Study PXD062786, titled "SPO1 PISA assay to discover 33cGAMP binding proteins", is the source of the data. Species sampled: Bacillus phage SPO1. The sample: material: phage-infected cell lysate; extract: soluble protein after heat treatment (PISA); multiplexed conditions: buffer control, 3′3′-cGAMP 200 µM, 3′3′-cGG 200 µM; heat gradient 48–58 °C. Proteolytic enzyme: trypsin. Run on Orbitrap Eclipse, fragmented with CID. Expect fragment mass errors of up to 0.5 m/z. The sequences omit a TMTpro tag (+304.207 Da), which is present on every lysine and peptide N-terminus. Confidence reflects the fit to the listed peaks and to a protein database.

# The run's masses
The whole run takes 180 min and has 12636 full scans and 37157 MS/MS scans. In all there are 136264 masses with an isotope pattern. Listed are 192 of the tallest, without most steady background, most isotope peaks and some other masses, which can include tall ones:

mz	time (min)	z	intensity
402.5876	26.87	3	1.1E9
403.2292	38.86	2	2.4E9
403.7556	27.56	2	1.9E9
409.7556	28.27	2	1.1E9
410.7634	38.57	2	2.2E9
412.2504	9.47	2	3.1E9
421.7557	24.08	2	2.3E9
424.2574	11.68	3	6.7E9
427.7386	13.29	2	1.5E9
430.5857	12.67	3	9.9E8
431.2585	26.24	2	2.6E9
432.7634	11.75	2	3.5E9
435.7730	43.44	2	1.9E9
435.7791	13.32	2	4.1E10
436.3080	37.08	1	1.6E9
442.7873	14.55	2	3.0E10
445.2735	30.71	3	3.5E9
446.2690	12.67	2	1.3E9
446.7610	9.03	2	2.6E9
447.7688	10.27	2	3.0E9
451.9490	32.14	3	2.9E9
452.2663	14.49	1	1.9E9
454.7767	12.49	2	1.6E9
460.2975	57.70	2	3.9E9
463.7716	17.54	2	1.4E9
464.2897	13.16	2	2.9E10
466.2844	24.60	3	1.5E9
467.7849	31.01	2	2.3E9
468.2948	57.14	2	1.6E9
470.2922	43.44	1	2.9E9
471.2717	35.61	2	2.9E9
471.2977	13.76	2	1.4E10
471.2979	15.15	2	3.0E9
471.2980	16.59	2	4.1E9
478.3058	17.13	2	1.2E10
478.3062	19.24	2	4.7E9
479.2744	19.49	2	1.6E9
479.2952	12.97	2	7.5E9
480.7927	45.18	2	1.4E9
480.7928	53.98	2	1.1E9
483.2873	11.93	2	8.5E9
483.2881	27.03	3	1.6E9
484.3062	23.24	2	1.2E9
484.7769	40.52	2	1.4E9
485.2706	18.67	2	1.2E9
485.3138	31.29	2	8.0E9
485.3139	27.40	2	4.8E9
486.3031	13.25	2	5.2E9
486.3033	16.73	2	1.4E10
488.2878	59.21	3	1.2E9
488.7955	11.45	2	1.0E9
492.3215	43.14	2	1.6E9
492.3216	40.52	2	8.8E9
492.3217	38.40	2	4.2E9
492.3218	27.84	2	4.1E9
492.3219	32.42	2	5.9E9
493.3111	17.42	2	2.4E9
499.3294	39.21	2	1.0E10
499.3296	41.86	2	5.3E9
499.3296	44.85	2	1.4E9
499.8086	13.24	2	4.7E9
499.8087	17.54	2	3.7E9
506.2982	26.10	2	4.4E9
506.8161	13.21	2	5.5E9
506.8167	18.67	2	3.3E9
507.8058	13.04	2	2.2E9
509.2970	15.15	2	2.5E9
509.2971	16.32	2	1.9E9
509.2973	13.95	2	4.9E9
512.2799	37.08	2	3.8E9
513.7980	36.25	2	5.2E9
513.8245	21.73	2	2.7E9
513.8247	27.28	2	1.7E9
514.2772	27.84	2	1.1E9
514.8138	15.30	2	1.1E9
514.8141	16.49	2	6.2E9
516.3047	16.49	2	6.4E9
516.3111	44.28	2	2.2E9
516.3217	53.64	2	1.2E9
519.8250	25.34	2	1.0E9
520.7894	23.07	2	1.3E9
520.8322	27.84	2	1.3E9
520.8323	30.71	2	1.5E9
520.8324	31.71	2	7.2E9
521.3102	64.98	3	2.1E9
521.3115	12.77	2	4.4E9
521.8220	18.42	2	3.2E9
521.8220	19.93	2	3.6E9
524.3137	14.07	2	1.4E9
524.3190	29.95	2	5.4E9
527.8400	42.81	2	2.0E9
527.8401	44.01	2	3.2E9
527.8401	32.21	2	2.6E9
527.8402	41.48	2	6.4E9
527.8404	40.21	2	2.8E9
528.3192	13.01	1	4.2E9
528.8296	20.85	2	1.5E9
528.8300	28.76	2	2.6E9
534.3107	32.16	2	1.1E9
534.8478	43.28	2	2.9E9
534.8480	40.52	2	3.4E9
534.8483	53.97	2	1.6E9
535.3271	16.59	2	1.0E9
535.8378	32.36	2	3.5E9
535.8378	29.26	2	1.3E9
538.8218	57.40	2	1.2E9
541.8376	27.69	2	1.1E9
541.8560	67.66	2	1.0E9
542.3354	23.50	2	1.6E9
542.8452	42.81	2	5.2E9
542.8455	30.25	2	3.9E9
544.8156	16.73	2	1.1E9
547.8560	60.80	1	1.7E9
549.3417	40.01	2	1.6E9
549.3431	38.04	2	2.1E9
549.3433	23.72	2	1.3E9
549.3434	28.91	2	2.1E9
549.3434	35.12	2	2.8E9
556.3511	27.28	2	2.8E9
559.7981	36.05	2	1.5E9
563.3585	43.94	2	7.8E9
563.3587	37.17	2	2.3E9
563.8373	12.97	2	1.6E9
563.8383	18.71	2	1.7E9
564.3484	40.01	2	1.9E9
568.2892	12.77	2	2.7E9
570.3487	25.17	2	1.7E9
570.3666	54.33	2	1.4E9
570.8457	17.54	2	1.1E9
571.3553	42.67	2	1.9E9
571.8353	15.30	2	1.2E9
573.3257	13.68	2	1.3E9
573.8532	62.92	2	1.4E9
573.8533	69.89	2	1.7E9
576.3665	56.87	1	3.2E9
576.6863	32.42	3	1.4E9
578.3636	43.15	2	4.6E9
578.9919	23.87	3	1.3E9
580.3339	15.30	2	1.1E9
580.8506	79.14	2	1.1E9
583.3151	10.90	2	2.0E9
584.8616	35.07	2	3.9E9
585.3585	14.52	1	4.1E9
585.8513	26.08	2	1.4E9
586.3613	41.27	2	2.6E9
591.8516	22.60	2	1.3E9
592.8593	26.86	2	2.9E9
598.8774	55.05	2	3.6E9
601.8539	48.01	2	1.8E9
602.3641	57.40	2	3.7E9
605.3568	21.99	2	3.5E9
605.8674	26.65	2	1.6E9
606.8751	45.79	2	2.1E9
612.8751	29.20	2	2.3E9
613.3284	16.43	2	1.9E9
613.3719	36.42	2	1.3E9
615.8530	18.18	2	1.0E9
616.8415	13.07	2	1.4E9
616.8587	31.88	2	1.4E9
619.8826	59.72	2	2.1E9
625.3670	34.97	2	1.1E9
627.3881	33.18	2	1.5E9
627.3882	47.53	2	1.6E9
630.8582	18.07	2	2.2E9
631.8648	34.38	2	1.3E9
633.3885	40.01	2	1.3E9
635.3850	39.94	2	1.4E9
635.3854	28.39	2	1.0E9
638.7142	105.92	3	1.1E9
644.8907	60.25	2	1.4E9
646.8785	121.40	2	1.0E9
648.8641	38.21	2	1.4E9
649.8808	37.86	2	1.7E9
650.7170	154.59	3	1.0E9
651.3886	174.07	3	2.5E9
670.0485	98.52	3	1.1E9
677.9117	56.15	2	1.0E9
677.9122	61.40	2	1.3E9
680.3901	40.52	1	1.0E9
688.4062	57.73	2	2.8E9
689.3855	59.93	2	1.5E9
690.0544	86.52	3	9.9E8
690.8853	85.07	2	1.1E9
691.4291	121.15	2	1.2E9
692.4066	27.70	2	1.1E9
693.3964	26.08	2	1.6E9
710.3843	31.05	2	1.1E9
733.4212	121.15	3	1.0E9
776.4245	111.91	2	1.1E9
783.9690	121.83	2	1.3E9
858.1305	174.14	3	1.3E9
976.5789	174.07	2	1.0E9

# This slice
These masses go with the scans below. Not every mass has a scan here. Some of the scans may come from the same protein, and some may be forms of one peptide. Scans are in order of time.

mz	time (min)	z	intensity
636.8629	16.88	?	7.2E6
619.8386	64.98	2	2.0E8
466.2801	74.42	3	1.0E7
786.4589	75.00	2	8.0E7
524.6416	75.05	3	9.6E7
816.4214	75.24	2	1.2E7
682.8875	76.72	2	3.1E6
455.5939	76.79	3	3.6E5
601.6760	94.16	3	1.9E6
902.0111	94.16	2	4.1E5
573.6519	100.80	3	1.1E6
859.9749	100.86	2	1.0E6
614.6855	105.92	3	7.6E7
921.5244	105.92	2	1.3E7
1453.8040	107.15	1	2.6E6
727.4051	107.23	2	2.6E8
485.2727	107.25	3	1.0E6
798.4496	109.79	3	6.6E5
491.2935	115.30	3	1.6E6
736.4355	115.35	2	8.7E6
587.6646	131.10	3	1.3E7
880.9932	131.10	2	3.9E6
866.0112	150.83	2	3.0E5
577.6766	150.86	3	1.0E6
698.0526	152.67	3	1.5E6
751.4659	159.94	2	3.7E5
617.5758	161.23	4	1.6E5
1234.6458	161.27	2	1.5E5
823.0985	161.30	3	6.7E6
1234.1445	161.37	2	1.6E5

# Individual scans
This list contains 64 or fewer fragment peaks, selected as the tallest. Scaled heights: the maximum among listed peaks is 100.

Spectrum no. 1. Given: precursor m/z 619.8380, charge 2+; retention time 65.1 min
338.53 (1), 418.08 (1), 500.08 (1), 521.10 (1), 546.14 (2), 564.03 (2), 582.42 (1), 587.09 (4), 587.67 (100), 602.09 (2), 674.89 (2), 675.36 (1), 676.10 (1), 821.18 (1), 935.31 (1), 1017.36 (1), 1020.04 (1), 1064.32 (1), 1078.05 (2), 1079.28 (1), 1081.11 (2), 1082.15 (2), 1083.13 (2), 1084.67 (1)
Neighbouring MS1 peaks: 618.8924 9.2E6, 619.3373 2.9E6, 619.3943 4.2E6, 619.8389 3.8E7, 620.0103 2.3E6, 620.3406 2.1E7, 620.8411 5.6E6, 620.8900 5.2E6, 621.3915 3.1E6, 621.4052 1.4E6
Putative IDs:
- IQELM[+15.9949]ER [very likely]
What each peak is:
338.53 1 ?
418.08 1 ?
500.08 1 ?
521.10 1 ?
546.14 2 ?
564.03 2 ?
582.42 1 ?
587.09 4 ?
587.67 100 ?
602.09 2 ?
674.89 2 ?
675.36 1 ?
676.10 1 ?
821.18 1 ?
935.31 1 b5+
1017.36 1 ?
1020.04 1 ?
1064.32 1 ?
1078.05 2 ?
1079.28 1 ?
1081.11 2 ?
1082.15 2 ?
1083.13 2 ?
1084.67 1 ?

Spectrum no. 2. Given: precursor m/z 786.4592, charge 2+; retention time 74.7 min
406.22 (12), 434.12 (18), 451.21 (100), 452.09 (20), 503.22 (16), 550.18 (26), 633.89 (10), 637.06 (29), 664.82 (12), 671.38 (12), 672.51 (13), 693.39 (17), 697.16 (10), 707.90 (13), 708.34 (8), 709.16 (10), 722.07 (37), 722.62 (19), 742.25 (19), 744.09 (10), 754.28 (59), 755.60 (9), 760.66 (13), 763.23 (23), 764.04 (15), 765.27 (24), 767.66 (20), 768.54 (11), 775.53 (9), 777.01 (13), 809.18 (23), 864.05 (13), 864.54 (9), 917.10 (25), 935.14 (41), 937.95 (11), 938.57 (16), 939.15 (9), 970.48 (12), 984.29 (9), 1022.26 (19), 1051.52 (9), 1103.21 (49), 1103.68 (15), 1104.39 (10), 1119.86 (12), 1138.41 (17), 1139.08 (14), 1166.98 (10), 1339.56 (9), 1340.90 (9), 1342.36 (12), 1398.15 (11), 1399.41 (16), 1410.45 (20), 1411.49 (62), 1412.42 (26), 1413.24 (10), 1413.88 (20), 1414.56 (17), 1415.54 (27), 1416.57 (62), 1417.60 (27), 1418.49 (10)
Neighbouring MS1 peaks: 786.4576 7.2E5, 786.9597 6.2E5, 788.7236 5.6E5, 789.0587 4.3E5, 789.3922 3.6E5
Putative IDs:
- ESLETASVK [near certain]
What each peak is:
406.22 12 ?
434.12 18 b1+
451.21 100 y1+
452.09 20 y1+ 13C
503.22 16 ?
550.18 26 y2+
633.89 10 ?
637.06 29 y3+
664.82 12 ?
671.38 12 ?
672.51 13 ?
693.39 17 ?
697.16 10 ?
707.90 13 ?
708.34 8 y4+
709.16 10 ?
722.07 37 ?
722.62 19 ?
742.25 19 ?
744.09 10 ?
754.28 59 ?
755.60 9 ?
760.66 13 ?
763.23 23 b4+
764.04 15 ?
765.27 24 ?
767.66 20 ?
768.54 11 ?
775.53 9 ?
777.01 13 ?
809.18 23 y5+
864.05 13 ?
864.54 9 ?
917.10 25 ?
935.14 41 b6+
937.95 11 ?
938.57 16 ?
939.15 9 ?
970.48 12 ?
984.29 9 ?
1022.26 19 b7+
1051.52 9 y7+
1103.21 49 ?
1103.68 15 ?
1104.39 10 ?
1119.86 12 ?
1138.41 17 y8+
1139.08 14 ?
1166.98 10 ?
1339.56 9 ?
1340.90 9 ?
1342.36 12 ?
1398.15 11 ?
1399.41 16 ?
1410.45 20 ?
1411.49 62 ?
1412.42 26 ?
1413.24 10 ?
1413.88 20 ?
1414.56 17 ?
1415.54 27 ?
1416.57 62 ?
1417.60 27 ?
1418.49 10 ?

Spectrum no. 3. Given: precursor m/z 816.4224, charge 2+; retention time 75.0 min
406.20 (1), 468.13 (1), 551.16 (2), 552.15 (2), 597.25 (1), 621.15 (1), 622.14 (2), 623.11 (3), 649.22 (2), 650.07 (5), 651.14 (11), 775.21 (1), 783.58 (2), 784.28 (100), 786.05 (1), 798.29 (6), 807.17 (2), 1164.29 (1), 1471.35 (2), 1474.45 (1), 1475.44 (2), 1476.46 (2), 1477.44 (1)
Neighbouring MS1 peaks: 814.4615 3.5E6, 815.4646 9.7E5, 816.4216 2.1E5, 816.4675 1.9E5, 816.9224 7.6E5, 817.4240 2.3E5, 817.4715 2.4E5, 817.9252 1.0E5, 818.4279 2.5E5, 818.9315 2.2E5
Putative IDs:
- YEM[+15.9949]SGALSGLQR [toss-up]
What each peak is:
406.20 1 ?
468.13 1 ?
551.16 2 ?
552.15 2 ?
597.25 1 b2+
621.15 1 ?
622.14 2 ?
623.11 3 ?
649.22 2 ?
650.07 5 ?
651.14 11 ?
775.21 1 ?
783.58 2 ?
784.28 100 y8-NH3+
786.05 1 ?
798.29 6 ?
807.17 2 ?
1164.29 1 ?
1471.35 2 ?
1474.45 1 ?
1475.44 2 ?
1476.46 2 ?
1477.44 1 ?

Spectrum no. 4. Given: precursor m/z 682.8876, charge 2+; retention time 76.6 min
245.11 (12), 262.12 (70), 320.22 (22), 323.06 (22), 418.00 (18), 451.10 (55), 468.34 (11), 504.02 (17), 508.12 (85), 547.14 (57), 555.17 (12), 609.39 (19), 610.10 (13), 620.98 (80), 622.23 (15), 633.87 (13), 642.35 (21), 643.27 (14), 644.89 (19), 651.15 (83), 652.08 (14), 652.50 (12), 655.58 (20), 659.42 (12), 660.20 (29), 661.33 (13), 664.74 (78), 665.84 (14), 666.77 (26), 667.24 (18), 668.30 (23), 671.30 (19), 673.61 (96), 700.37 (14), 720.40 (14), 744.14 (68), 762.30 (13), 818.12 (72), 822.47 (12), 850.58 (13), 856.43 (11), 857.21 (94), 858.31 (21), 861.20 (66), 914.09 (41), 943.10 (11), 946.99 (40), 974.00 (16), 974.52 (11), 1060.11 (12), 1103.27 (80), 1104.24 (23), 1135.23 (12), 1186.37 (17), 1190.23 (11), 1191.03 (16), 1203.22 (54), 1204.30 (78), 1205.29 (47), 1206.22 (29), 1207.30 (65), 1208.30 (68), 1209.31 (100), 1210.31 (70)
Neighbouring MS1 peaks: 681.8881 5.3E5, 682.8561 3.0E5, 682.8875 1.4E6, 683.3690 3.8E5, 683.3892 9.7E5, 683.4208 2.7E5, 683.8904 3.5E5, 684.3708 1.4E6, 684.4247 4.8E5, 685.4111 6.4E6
Putative IDs:
- LESAGVIESR [near certain]
What each peak is:
245.11 12 ?
262.12 70 y2+
320.22 22 ?
323.06 22 ?
418.00 18 b1+
451.10 55 ?
468.34 11 ?
504.02 17 y4+
508.12 85 ?
547.14 57 b2+
555.17 12 ?
609.39 19 ?
610.10 13 ?
620.98 80 ?
622.23 15 ?
633.87 13 ?
642.35 21 ?
643.27 14 ?
644.89 19 ?
651.15 83 ?
652.08 14 ?
652.50 12 ?
655.58 20 ?
659.42 12 ?
660.20 29 y6+
661.33 13 y6+ 13C
664.74 78 ?
665.84 14 ?
666.77 26 ?
667.24 18 ?
668.30 23 ?
671.30 19 ?
673.61 96 prec-H2O++
700.37 14 ?
720.40 14 ?
744.14 68 b5-H2O+
762.30 13 b5+
818.12 72 y8+
822.47 12 ?
850.58 13 ?
856.43 11 ?
857.21 94 ?
858.31 21 ?
861.20 66 b6+
914.09 41 ?
943.10 11 ?
946.99 40 y9+
974.00 16 ?
974.52 11 b7+
1060.11 12 ?
1103.27 80 b8+
1104.24 23 b8+ 13C
1135.23 12 ?
1186.37 17 ?
1190.23 11 b9+
1191.03 16 ?
1203.22 54 ?
1204.30 78 ?
1205.29 47 ?
1206.22 29 ?
1207.30 65 ?
1208.30 68 ?
1209.31 100 ?
1210.31 70 ?

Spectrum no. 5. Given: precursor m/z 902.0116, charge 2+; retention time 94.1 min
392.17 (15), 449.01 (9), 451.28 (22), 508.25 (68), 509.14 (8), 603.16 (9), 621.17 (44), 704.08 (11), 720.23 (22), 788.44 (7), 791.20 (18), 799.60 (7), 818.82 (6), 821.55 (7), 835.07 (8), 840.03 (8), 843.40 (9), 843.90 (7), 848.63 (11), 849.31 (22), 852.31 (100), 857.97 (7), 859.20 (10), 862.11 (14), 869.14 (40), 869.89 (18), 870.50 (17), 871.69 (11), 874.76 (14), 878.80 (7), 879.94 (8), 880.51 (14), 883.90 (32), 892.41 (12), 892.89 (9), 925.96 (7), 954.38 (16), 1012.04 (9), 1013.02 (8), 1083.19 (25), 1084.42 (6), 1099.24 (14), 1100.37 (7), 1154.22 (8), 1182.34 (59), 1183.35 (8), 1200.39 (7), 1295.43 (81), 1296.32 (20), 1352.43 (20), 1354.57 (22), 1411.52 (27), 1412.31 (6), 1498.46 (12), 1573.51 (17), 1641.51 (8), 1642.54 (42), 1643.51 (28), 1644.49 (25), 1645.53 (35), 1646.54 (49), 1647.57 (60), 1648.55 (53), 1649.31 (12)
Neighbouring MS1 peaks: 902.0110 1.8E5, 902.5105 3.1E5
Putative IDs:
- SGPGTSYEVIGK [near certain]
What each peak is:
392.17 15 b1+
449.01 9 b2+
451.28 22 y1+
508.25 68 y2+
509.14 8 y2+ 13C
603.16 9 b4+
621.17 44 y3+
704.08 11 b5+
720.23 22 y4+
788.44 7 ?
791.20 18 b6+
799.60 7 ?
818.82 6 ?
821.55 7 ?
835.07 8 ?
840.03 8 ?
843.40 9 ?
843.90 7 ?
848.63 11 ?
849.31 22 y5+
852.31 100 ?
857.97 7 ?
859.20 10 ?
862.11 14 ?
869.14 40 ?
869.89 18 ?
870.50 17 ?
871.69 11 ?
874.76 14 ?
878.80 7 ?
879.94 8 ?
880.51 14 ?
883.90 32 ?
892.41 12 ?
892.89 9 prec-H2O++
925.96 7 ?
954.38 16 b7+
1012.04 9 ?
1013.02 8 ?
1083.19 25 b8+
1084.42 6 ?
1099.24 14 ?
1100.37 7 ?
1154.22 8 ?
1182.34 59 b9+
1183.35 8 b9+ 13C
1200.39 7 y8+
1295.43 81 b10+
1296.32 20 b10+ 13C
1352.43 20 b11+
1354.57 22 y10+
1411.52 27 y11+
1412.31 6 ?
1498.46 12 ?
1573.51 17 ?
1641.51 8 ?
1642.54 42 ?
1643.51 28 ?
1644.49 25 ?
1645.53 35 ?
1646.54 49 ?
1647.57 60 ?
1648.55 53 ?
1649.31 12 ?

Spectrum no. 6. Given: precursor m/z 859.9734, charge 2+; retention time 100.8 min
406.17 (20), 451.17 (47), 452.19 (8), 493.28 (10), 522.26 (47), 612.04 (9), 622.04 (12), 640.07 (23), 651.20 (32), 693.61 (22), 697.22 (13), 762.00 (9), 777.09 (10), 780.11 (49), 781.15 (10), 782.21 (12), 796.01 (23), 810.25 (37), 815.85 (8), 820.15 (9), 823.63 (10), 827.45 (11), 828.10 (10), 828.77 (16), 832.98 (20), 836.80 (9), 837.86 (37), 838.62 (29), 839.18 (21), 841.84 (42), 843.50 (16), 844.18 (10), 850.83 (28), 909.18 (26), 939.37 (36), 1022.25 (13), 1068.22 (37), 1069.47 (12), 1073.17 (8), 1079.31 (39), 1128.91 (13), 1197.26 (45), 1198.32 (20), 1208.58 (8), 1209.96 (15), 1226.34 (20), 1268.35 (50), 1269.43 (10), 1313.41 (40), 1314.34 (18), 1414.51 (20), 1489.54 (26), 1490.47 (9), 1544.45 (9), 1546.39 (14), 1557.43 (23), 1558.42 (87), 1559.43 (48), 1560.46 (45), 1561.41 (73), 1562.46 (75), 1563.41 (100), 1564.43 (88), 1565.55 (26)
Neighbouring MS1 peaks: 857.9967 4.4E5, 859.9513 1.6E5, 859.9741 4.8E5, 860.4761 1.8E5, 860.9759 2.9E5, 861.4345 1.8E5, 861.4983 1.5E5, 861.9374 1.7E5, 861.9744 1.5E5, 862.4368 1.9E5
Putative IDs:
- TSFGLEEEAK [near certain]
What each peak is:
406.17 20 b1+
451.17 47 y1+
452.19 8 y1+ 13C
493.28 10 b2+
522.26 47 y2+
612.04 9 a3+
622.04 12 b3-H2O+
640.07 23 b3+
651.20 32 y3+
693.61 22 ?
697.22 13 b4+
762.00 9 ?
777.09 10 ?
780.11 49 y4+
781.15 10 y4+ 13C
782.21 12 ?
796.01 23 ?
810.25 37 b5+
815.85 8 ?
820.15 9 ?
823.63 10 ?
827.45 11 ?
828.10 10 ?
828.77 16 ?
832.98 20 ?
836.80 9 ?
837.86 37 ?
838.62 29 ?
839.18 21 ?
841.84 42 ?
843.50 16 ?
844.18 10 ?
850.83 28 prec-H2O++
909.18 26 y5+
939.37 36 b6+
1022.25 13 y6+
1068.22 37 b7+
1069.47 12 ?
1073.17 8 ?
1079.31 39 y7+
1128.91 13 ?
1197.26 45 b8+
1198.32 20 b8+ 13C
1208.58 8 ?
1209.96 15 ?
1226.34 20 y8+
1268.35 50 b9+
1269.43 10 b9+ 13C
1313.41 40 y9+
1314.34 18 y9+ 13C
1414.51 20 ?
1489.54 26 ?
1490.47 9 ?
1544.45 9 ?
1546.39 14 ?
1557.43 23 ?
1558.42 87 ?
1559.43 48 ?
1560.46 45 ?
1561.41 73 ?
1562.46 75 ?
1563.41 100 ?
1564.43 88 ?
1565.55 26 ?

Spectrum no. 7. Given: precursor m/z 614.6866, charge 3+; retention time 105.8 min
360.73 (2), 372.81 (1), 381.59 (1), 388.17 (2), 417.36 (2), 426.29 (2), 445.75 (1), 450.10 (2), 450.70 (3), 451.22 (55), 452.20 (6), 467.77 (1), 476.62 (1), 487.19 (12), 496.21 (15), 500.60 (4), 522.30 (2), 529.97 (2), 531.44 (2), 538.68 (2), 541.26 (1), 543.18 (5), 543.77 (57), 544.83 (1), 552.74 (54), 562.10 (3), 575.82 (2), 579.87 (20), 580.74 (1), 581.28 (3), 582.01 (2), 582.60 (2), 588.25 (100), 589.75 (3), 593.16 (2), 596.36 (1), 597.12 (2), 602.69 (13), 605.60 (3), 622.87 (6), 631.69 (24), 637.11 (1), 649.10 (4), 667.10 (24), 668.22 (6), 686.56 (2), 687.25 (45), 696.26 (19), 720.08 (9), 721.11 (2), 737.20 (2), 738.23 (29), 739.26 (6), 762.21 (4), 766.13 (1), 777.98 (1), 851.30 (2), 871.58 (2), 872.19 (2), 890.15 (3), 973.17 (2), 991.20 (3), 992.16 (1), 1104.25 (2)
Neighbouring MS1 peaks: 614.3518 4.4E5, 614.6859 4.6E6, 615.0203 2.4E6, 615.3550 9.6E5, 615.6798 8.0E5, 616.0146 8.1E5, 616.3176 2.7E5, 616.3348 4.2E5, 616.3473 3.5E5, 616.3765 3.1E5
Putative IDs:
- DQTLQTIASEK [near certain]
What each peak is:
360.73 2 ?
372.81 1 ?
381.59 1 ?
388.17 2 ?
417.36 2 ?
426.29 2 y5++
445.75 1 ?
450.10 2 ?
450.70 3 ?
451.22 55 y1+
452.20 6 y1+ 13C
467.77 1 ?
476.62 1 ?
487.19 12 b6-H2O++
496.21 15 b6++
500.60 4 ?
522.30 2 ?
529.97 2 ?
531.44 2 ?
538.68 2 ?
541.26 1 ?
543.18 5 ?
543.77 57 b7-H2O++
544.83 1 ?
552.74 54 b7++
562.10 3 y2-H2O+
575.82 2 ?
579.87 20 ?
580.74 1 ?
581.28 3 ?
582.01 2 ?
582.60 2 ?
588.25 100 b8++
589.75 3 ?
593.16 2 ?
596.36 1 ?
597.12 2 ?
602.69 13 ?
605.60 3 ?
622.87 6 ?
631.69 24 b9++
637.11 1 ?
649.10 4 ?
667.10 24 y3+
668.22 6 y3+ 13C
686.56 2 ?
687.25 45 b10-H2O++
696.26 19 b10++
720.08 9 y4-H2O+
721.11 2 ?
737.20 2 ?
738.23 29 y4+
739.26 6 y4+ 13C
762.21 4 b4+
766.13 1 ?
777.98 1 ?
851.30 2 y5+
871.58 2 ?
872.19 2 ?
890.15 3 b5+
973.17 2 ?
991.20 3 b6+
992.16 1 b6+ 13C
1104.25 2 ?

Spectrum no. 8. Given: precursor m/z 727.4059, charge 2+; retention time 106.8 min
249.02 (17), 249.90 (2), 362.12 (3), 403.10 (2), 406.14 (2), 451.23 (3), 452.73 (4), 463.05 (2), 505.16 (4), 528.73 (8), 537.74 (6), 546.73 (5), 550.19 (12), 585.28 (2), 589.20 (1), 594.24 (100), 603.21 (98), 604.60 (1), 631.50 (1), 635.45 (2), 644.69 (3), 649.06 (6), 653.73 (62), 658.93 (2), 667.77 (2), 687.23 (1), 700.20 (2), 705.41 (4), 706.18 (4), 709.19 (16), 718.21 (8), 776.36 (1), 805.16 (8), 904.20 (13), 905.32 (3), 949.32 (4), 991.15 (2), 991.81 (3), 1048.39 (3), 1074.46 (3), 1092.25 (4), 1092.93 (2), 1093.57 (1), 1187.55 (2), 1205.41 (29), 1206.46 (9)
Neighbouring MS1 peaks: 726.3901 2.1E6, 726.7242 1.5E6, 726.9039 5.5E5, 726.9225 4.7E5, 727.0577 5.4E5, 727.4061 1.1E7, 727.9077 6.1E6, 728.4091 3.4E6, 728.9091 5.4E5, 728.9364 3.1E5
Putative IDs:
- TVGSGVVSTITE [near certain]
What each peak is:
249.02 17 y2+
249.90 2 ?
362.12 3 y3+
403.10 2 ?
406.14 2 b1+
451.23 3 ?
452.73 4 ?
463.05 2 y4+
505.16 4 b2+
528.73 8 ?
537.74 6 ?
546.73 5 ?
550.19 12 y5+
585.28 2 ?
589.20 1 ?
594.24 100 ?
603.21 98 ?
604.60 1 ?
631.50 1 ?
635.45 2 ?
644.69 3 ?
649.06 6 ?
653.73 62 ?
658.93 2 ?
667.77 2 ?
687.23 1 ?
700.20 2 ?
705.41 4 ?
706.18 4 ?
709.19 16 ?
718.21 8 prec-H2O++
776.36 1 ?
805.16 8 ?
904.20 13 b7+
905.32 3 b7+ 13C
949.32 4 y10+
991.15 2 b8+
991.81 3 ?
1048.39 3 y11+
1074.46 3 b9-H2O+
1092.25 4 b9+
1092.93 2 ?
1093.57 1 ?
1187.55 2 ?
1205.41 29 b10+
1206.46 9 b10+ 13C

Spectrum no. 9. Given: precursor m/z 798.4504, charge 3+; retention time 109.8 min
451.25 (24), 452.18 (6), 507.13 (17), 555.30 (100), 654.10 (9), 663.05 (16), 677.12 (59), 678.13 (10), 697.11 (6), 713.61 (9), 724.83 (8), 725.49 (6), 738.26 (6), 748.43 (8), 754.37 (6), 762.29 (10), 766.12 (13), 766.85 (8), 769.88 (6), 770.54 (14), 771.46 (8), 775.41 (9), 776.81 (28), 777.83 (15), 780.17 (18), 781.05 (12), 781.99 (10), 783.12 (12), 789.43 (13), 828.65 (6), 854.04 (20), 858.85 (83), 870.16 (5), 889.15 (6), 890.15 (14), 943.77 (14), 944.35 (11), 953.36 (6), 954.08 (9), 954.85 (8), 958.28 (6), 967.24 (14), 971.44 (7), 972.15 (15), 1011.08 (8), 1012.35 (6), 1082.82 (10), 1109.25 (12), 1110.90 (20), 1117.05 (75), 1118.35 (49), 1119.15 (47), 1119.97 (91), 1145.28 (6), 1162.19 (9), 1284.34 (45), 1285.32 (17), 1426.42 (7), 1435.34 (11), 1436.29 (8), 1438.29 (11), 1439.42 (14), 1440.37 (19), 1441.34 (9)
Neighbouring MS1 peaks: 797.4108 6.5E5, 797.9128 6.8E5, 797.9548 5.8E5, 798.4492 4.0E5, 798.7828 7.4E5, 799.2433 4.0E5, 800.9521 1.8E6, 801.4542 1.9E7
Putative IDs:
- SDFAEITTDKPEK [near certain]
What each peak is:
451.25 24 y1+
452.18 6 y1+ 13C
507.13 17 b2+
555.30 100 y4++
654.10 9 b3+
663.05 16 y6++
677.12 59 y3+
678.13 10 y3+ 13C
697.11 6 a4+
713.61 9 y7++
724.83 8 ?
725.49 6 ?
738.26 6 ?
748.43 8 ?
754.37 6 ?
762.29 10 ?
766.12 13 ?
766.85 8 ?
769.88 6 ?
770.54 14 y8++
771.46 8 ?
775.41 9 ?
776.81 28 ?
777.83 15 ?
780.17 18 ?
781.05 12 ?
781.99 10 ?
783.12 12 ?
789.43 13 ?
828.65 6 ?
854.04 20 b5+
858.85 83 b10++
870.16 5 y10++
889.15 6 ?
890.15 14 ?
943.77 14 y11++
944.35 11 ?
953.36 6 ?
954.08 9 ?
954.85 8 ?
958.28 6 ?
967.24 14 b6+
971.44 7 ?
972.15 15 b12++
1011.08 8 ?
1012.35 6 ?
1082.82 10 ?
1109.25 12 y4+
1110.90 20 ?
1117.05 75 ?
1118.35 49 ?
1119.15 47 ?
1119.97 91 ?
1145.28 6 ?
1162.19 9 ?
1284.34 45 b9+
1285.32 17 b9+ 13C
1426.42 7 y7+
1435.34 11 ?
1436.29 8 ?
1438.29 11 ?
1439.42 14 ?
1440.37 19 ?
1441.34 9 ?

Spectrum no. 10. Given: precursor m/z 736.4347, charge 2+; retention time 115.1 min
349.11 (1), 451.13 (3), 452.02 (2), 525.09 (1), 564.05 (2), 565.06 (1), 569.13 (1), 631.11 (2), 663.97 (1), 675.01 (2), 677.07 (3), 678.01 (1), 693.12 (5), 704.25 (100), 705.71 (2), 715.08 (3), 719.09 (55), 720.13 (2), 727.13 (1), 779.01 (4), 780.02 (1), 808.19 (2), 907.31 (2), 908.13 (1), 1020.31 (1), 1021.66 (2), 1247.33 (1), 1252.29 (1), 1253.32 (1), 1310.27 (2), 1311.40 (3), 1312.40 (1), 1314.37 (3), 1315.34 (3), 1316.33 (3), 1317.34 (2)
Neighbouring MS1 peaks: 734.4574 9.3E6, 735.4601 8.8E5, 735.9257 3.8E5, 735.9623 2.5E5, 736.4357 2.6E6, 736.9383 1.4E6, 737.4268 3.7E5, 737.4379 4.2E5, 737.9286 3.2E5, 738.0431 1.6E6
Putative IDs:
- M[+15.9949]LVDELK [very likely]
What each peak is:
349.11 1 ?
451.13 3 y1+
452.02 2 ?
525.09 1 ?
564.05 2 y2+
565.06 1 ?
569.13 1 ?
631.11 2 ?
663.97 1 ?
675.01 2 y3-H2O+
677.07 3 ?
678.01 1 ?
693.12 5 y3+
704.25 100 ?
705.71 2 ?
715.08 3 ?
719.09 55 ?
720.13 2 ?
727.13 1 ?
779.01 4 b4+
780.02 1 b4+ 13C
808.19 2 y4+
907.31 2 ?
908.13 1 ?
1020.31 1 ?
1021.66 2 ?
1247.33 1 ?
1252.29 1 ?
1253.32 1 ?
1310.27 2 ?
1311.40 3 ?
1312.40 1 ?
1314.37 3 ?
1315.34 3 ?
1316.33 3 ?
1317.34 2 ?

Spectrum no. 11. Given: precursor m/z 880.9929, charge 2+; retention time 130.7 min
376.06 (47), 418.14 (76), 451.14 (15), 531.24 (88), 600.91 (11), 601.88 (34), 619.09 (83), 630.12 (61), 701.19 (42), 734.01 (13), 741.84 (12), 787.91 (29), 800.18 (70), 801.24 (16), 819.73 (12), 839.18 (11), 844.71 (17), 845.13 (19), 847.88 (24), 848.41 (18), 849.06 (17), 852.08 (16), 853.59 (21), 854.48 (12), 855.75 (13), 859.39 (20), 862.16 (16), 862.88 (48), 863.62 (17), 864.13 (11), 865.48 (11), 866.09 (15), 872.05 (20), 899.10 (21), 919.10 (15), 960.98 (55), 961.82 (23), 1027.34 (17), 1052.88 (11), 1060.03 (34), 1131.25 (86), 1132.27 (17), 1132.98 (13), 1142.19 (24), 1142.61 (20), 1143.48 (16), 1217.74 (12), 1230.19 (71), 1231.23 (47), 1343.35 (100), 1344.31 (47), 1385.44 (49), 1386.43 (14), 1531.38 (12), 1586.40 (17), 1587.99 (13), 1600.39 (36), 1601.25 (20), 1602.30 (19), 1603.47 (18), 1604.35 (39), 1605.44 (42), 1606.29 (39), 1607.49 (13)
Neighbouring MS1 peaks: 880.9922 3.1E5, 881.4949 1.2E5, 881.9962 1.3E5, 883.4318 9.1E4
Putative IDs:
- LIVAVVQDQDSNR [near certain]
What each peak is:
376.06 47 y3+
418.14 76 b1+
451.14 15 ?
531.24 88 b2+
600.91 11 y5-H2O+
601.88 34 ?
619.09 83 y5+
630.12 61 b3+
701.19 42 b4+
734.01 13 y6+
741.84 12 ?
787.91 29 ?
800.18 70 b5+
801.24 16 b5+ 13C
819.73 12 ?
839.18 11 ?
844.71 17 ?
845.13 19 y7-NH3+
847.88 24 ?
848.41 18 ?
849.06 17 ?
852.08 16 ?
853.59 21 ?
854.48 12 ?
855.75 13 ?
859.39 20 ?
862.16 16 y7+
862.88 48 ?
863.62 17 ?
864.13 11 ?
865.48 11 ?
866.09 15 ?
872.05 20 ?
899.10 21 ?
919.10 15 ?
960.98 55 y8+
961.82 23 y8+ 13C
1027.34 17 b7+
1052.88 11 ?
1060.03 34 y9+
1131.25 86 y10+
1132.27 17 y10+ 13C
1132.98 13 ?
1142.19 24 ?
1142.61 20 b8+
1143.48 16 b8+ 13C
1217.74 12 ?
1230.19 71 y11+
1231.23 47 y11+ 13C
1343.35 100 y12+
1344.31 47 y12+ 13C
1385.44 49 b10+
1386.43 14 b10+ 13C
1531.38 12 ?
1586.40 17 b12+
1587.99 13 ?
1600.39 36 ?
1601.25 20 ?
1602.30 19 ?
1603.47 18 ?
1604.35 39 ?
1605.44 42 ?
1606.29 39 ?
1607.49 13 ?

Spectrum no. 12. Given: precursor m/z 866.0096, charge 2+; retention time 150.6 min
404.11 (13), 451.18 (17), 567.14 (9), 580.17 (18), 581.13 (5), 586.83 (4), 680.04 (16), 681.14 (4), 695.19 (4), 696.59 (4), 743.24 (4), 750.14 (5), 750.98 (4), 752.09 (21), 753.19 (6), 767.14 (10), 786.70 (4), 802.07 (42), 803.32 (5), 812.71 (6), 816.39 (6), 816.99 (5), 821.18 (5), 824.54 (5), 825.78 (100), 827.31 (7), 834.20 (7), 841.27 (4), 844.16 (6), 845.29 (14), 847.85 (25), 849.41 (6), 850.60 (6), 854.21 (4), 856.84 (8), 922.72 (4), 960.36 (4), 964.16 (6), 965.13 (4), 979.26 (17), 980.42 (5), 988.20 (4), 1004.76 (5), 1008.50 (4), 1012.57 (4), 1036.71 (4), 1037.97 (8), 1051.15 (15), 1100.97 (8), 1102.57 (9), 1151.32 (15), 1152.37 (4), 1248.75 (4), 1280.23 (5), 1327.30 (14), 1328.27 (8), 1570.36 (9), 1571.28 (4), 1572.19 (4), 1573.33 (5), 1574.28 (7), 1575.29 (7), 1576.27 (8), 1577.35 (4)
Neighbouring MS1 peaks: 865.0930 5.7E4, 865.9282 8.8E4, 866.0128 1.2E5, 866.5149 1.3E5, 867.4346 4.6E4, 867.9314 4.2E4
Putative IDs:
- VYISVLGDEK [near certain]
What each peak is:
404.11 13 b1+
451.18 17 y1+
567.14 9 b2+
580.17 18 y2+
581.13 5 y2+ 13C
586.83 4 ?
680.04 16 b3+
681.14 4 b3+ 13C
695.19 4 y3+
696.59 4 ?
743.24 4 ?
750.14 5 ?
750.98 4 ?
752.09 21 y4+
753.19 6 y4+ 13C
767.14 10 b4+
786.70 4 ?
802.07 42 ?
803.32 5 ?
812.71 6 ?
816.39 6 ?
816.99 5 ?
821.18 5 ?
824.54 5 ?
825.78 100 ?
827.31 7 ?
834.20 7 ?
841.27 4 ?
844.16 6 ?
845.29 14 ?
847.85 25 ?
849.41 6 ?
850.60 6 ?
854.21 4 ?
856.84 8 prec-H2O++
922.72 4 ?
960.36 4 ?
964.16 6 y6+
965.13 4 y6+ 13C
979.26 17 b6+
980.42 5 b6+ 13C
988.20 4 ?
1004.76 5 ?
1008.50 4 ?
1012.57 4 ?
1036.71 4 ?
1037.97 8 ?
1051.15 15 y7+
1100.97 8 ?
1102.57 9 ?
1151.32 15 b8+
1152.37 4 b8+ 13C
1248.75 4 ?
1280.23 5 b9+
1327.30 14 y9+
1328.27 8 y9+ 13C
1570.36 9 ?
1571.28 4 ?
1572.19 4 ?
1573.33 5 ?
1574.28 7 ?
1575.29 7 ?
1576.27 8 ?
1577.35 4 ?

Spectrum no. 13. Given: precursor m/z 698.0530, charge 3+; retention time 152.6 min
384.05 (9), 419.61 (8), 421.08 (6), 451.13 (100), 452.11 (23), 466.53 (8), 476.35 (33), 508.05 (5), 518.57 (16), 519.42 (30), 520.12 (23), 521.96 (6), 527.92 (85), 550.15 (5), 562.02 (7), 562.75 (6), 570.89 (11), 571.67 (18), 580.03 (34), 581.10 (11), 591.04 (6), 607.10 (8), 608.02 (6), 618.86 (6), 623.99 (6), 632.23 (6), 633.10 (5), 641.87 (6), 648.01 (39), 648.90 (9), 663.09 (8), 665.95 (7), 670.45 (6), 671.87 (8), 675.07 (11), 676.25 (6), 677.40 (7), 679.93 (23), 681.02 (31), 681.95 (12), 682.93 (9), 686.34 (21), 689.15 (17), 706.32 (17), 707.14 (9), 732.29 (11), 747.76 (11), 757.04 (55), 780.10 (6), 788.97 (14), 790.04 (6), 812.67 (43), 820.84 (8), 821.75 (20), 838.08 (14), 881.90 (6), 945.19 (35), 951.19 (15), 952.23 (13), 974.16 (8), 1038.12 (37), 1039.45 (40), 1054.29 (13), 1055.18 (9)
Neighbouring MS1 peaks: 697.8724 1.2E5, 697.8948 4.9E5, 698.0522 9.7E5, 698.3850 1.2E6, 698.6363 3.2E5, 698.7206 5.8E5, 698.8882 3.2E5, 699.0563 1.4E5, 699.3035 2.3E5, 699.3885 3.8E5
Putative IDs:
- GAELYLSPEFTEK [near certain]
What each peak is:
384.05 9 ?
419.61 8 ?
421.08 6 ?
451.13 100 y1+
452.11 23 y1+ 13C
466.53 8 ?
476.35 33 b6++
508.05 5 ?
518.57 16 y6-H2O++
519.42 30 b7++
520.12 23 ?
521.96 6 ?
527.92 85 y6++
550.15 5 ?
562.02 7 ?
562.75 6 ?
570.89 11 y7++
571.67 18 ?
580.03 34 y2+
581.10 11 y2+ 13C
591.04 6 ?
607.10 8 ?
608.02 6 ?
618.86 6 ?
623.99 6 ?
632.23 6 ?
633.10 5 ?
641.87 6 ?
648.01 39 ?
648.90 9 ?
663.09 8 y3-H2O+
665.95 7 ?
670.45 6 ?
671.87 8 ?
675.07 11 b4+
676.25 6 b4+ 13C
677.40 7 ?
679.93 23 ?
681.02 31 y3+
681.95 12 y3+ 13C
682.93 9 ?
686.34 21 ?
689.15 17 ?
706.32 17 b10++
707.14 9 ?
732.29 11 ?
747.76 11 b11-H2O++
757.04 55 b11++
780.10 6 ?
788.97 14 ?
790.04 6 ?
812.67 43 ?
820.84 8 ?
821.75 20 ?
838.08 14 b5+
881.90 6 ?
945.19 35 ?
951.19 15 b6+
952.23 13 ?
974.16 8 ?
1038.12 37 b7+
1039.45 40 ?
1054.29 13 y6+
1055.18 9 y6+ 13C

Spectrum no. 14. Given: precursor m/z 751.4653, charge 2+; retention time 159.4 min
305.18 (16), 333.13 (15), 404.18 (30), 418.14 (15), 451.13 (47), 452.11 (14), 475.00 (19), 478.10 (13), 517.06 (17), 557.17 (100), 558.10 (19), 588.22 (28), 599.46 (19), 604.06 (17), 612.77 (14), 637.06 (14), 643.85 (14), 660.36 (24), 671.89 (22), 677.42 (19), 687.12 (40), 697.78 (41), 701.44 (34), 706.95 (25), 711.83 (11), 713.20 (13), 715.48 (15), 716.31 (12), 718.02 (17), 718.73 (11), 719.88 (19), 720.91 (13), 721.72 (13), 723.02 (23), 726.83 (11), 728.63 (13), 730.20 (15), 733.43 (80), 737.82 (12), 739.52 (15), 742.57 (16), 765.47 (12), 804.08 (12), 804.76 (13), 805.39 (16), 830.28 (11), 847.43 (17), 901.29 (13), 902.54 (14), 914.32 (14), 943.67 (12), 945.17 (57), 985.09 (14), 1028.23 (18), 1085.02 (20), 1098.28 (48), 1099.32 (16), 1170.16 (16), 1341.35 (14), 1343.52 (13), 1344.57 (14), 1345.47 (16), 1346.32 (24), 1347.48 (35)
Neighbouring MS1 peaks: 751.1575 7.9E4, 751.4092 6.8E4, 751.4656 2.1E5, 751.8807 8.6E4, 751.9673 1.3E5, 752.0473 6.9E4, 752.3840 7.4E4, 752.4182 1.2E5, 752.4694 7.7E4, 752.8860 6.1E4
Putative IDs:
- VIAIEDGIIVR [near certain]
What each peak is:
305.18 16 ?
333.13 15 ?
404.18 30 b1+
418.14 15 ?
451.13 47 ?
452.11 14 ?
475.00 19 ?
478.10 13 ?
517.06 17 b2+
557.17 100 y5+
558.10 19 y5+ 13C
588.22 28 b3+
599.46 19 ?
604.06 17 ?
612.77 14 ?
637.06 14 ?
643.85 14 ?
660.36 24 ?
671.89 22 ?
677.42 19 ?
687.12 40 ?
697.78 41 ?
701.44 34 b4+
706.95 25 ?
711.83 11 ?
713.20 13 ?
715.48 15 ?
716.31 12 ?
718.02 17 ?
718.73 11 ?
719.88 19 ?
720.91 13 ?
721.72 13 ?
723.02 23 ?
726.83 11 ?
728.63 13 ?
730.20 15 ?
733.43 80 ?
737.82 12 ?
739.52 15 ?
742.57 16 prec-H2O++
765.47 12 ?
804.08 12 ?
804.76 13 ?
805.39 16 ?
830.28 11 b5+
847.43 17 ?
901.29 13 ?
902.54 14 ?
914.32 14 y8+
943.67 12 ?
945.17 57 b6+
985.09 14 ?
1028.23 18 ?
1085.02 20 ?
1098.28 48 y10+
1099.32 16 y10+ 13C
1170.16 16 ?
1341.35 14 ?
1343.52 13 ?
1344.57 14 ?
1345.47 16 ?
1346.32 24 ?
1347.48 35 ?

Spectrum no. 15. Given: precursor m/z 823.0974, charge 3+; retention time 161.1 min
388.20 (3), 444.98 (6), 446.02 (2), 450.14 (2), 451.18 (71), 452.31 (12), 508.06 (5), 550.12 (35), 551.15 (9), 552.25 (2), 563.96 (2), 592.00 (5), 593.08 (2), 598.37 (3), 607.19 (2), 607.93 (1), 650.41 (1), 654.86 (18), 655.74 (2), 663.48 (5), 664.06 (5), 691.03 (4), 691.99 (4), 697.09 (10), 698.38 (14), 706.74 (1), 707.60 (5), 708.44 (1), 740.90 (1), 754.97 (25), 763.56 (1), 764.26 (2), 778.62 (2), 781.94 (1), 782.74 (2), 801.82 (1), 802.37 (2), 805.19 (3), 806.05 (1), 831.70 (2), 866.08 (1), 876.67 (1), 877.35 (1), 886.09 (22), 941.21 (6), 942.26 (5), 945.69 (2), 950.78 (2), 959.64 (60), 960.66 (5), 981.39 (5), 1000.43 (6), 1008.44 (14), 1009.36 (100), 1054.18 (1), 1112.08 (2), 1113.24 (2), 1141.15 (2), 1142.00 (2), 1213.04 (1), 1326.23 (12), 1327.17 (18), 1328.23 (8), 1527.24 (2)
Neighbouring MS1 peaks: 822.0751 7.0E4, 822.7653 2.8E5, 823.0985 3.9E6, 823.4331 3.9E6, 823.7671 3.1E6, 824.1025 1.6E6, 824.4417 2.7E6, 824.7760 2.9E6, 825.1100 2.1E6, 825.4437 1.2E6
Putative IDs:
- YGEQNSETISLDEFVK [near certain]
What each peak is:
388.20 3 ?
444.98 6 ?
446.02 2 ?
450.14 2 ?
451.18 71 y1+
452.31 12 y1+ 13C
508.06 5 ?
550.12 35 y2+
551.15 9 y2+ 13C
552.25 2 ?
563.96 2 ?
592.00 5 ?
593.08 2 ?
598.37 3 ?
607.19 2 ?
607.93 1 ?
650.41 1 ?
654.86 18 b9-H2O++
655.74 2 ?
663.48 5 b9++
664.06 5 ?
691.03 4 ?
691.99 4 ?
697.09 10 y3+
698.38 14 b10-H2O++
706.74 1 ?
707.60 5 ?
708.44 1 ?
740.90 1 ?
754.97 25 b11-H2O++
763.56 1 ?
764.26 2 ?
778.62 2 ?
781.94 1 ?
782.74 2 ?
801.82 1 ?
802.37 2 ?
805.19 3 ?
806.05 1 ?
831.70 2 ?
866.08 1 ?
876.67 1 ?
877.35 1 ?
886.09 22 b13++
941.21 6 y5+
942.26 5 ?
945.69 2 ?
950.78 2 ?
959.64 60 b14++
960.66 5 ?
981.39 5 ?
1000.43 6 ?
1008.44 14 ?
1009.36 100 b15++
1054.18 1 ?
1112.08 2 b7+
1113.24 2 ?
1141.15 2 ?
1142.00 2 ?
1213.04 1 ?
1326.23 12 b9+
1327.17 18 ?
1328.23 8 ?
1527.24 2 ?

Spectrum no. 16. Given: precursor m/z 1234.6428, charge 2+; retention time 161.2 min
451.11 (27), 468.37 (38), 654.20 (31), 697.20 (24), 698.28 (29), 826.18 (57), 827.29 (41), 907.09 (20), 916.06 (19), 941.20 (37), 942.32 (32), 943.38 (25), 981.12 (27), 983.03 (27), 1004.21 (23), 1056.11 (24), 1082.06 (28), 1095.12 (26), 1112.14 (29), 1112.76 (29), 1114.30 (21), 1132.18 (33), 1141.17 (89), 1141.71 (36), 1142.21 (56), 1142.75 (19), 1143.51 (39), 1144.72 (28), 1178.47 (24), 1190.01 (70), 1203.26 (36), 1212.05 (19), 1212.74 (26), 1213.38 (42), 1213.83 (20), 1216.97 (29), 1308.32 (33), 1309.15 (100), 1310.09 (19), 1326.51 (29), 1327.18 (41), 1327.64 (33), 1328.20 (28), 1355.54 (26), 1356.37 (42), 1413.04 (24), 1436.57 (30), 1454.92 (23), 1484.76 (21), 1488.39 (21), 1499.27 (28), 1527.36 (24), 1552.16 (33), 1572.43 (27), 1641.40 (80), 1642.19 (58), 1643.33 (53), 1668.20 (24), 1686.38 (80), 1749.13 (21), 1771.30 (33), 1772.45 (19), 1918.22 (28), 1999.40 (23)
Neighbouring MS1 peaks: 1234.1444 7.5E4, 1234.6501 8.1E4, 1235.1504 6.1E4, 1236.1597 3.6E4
Putative IDs:
- YGEQNSETISLDEFVK selected as M+1 [near certain]
What each peak is:
451.11 27 y1+
468.37 38 b1+
654.20 31 b3+
697.20 24 y3+
698.28 29 ?
826.18 57 y4+
827.29 41 ?
907.09 20 ?
916.06 19 ?
941.20 37 y5+
942.32 32 ?
943.38 25 ?
981.12 27 ?
983.03 27 ?
1004.21 23 ?
1056.11 24 ?
1082.06 28 ?
1095.12 26 ?
1112.14 29 ?
1112.76 29 ?
1114.30 21 ?
1132.18 33 ?
1141.17 89 ?
1141.71 36 y7+
1142.21 56 ?
1142.75 19 ?
1143.51 39 ?
1144.72 28 ?
1178.47 24 ?
1190.01 70 ?
1203.26 36 ?
1212.05 19 ?
1212.74 26 ?
1213.38 42 b8+
1213.83 20 ?
1216.97 29 ?
1308.32 33 ?
1309.15 100 ?
1310.09 19 ?
1326.51 29 b9+
1327.18 41 ?
1327.64 33 ?
1328.20 28 ?
1355.54 26 y9+
1356.37 42 ?
1413.04 24 ?
1436.57 30 ?
1454.92 23 ?
1484.76 21 y10+
1488.39 21 ?
1499.27 28 ?
1527.36 24 ?
1552.16 33 ?
1572.43 27 ?
1641.40 80 ?
1642.19 58 ?
1643.33 53 ?
1668.20 24 ?
1686.38 80 ?
1749.13 21 ?
1771.30 33 ?
1772.45 19 ?
1918.22 28 ?
1999.40 23 ?

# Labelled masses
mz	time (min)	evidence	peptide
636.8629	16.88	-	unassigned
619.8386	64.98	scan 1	IQELM[+15.9949]ER
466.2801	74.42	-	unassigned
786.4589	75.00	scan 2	ESLETASVK
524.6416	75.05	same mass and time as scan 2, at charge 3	ESLETASVK
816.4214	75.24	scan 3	YEM[+15.9949]SGALSGLQR (uncertain)
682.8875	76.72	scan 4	LESAGVIESR
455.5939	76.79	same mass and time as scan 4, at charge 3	LESAGVIESR
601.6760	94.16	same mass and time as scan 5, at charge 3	SGPGTSYEVIGK
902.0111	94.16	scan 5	SGPGTSYEVIGK
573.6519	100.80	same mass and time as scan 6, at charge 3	TSFGLEEEAK
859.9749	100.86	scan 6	TSFGLEEEAK
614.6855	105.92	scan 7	DQTLQTIASEK
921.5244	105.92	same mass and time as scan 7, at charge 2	DQTLQTIASEK
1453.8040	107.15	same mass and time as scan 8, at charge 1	TVGSGVVSTITE
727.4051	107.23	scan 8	TVGSGVVSTITE
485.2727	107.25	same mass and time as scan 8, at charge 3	TVGSGVVSTITE
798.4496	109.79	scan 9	SDFAEITTDKPEK
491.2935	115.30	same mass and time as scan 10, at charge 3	M[+15.9949]LVDELK
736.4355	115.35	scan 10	M[+15.9949]LVDELK
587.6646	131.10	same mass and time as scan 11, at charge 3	LIVAVVQDQDSNR
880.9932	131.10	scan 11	LIVAVVQDQDSNR
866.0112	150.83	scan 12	VYISVLGDEK
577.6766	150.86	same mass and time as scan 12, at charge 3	VYISVLGDEK
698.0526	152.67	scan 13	GAELYLSPEFTEK
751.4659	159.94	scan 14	VIAIEDGIIVR
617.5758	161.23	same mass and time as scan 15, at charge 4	YGEQNSETISLDEFVK
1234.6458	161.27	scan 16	YGEQNSETISLDEFVK selected as M+1
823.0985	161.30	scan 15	YGEQNSETISLDEFVK
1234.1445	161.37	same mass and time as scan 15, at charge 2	YGEQNSETISLDEFVK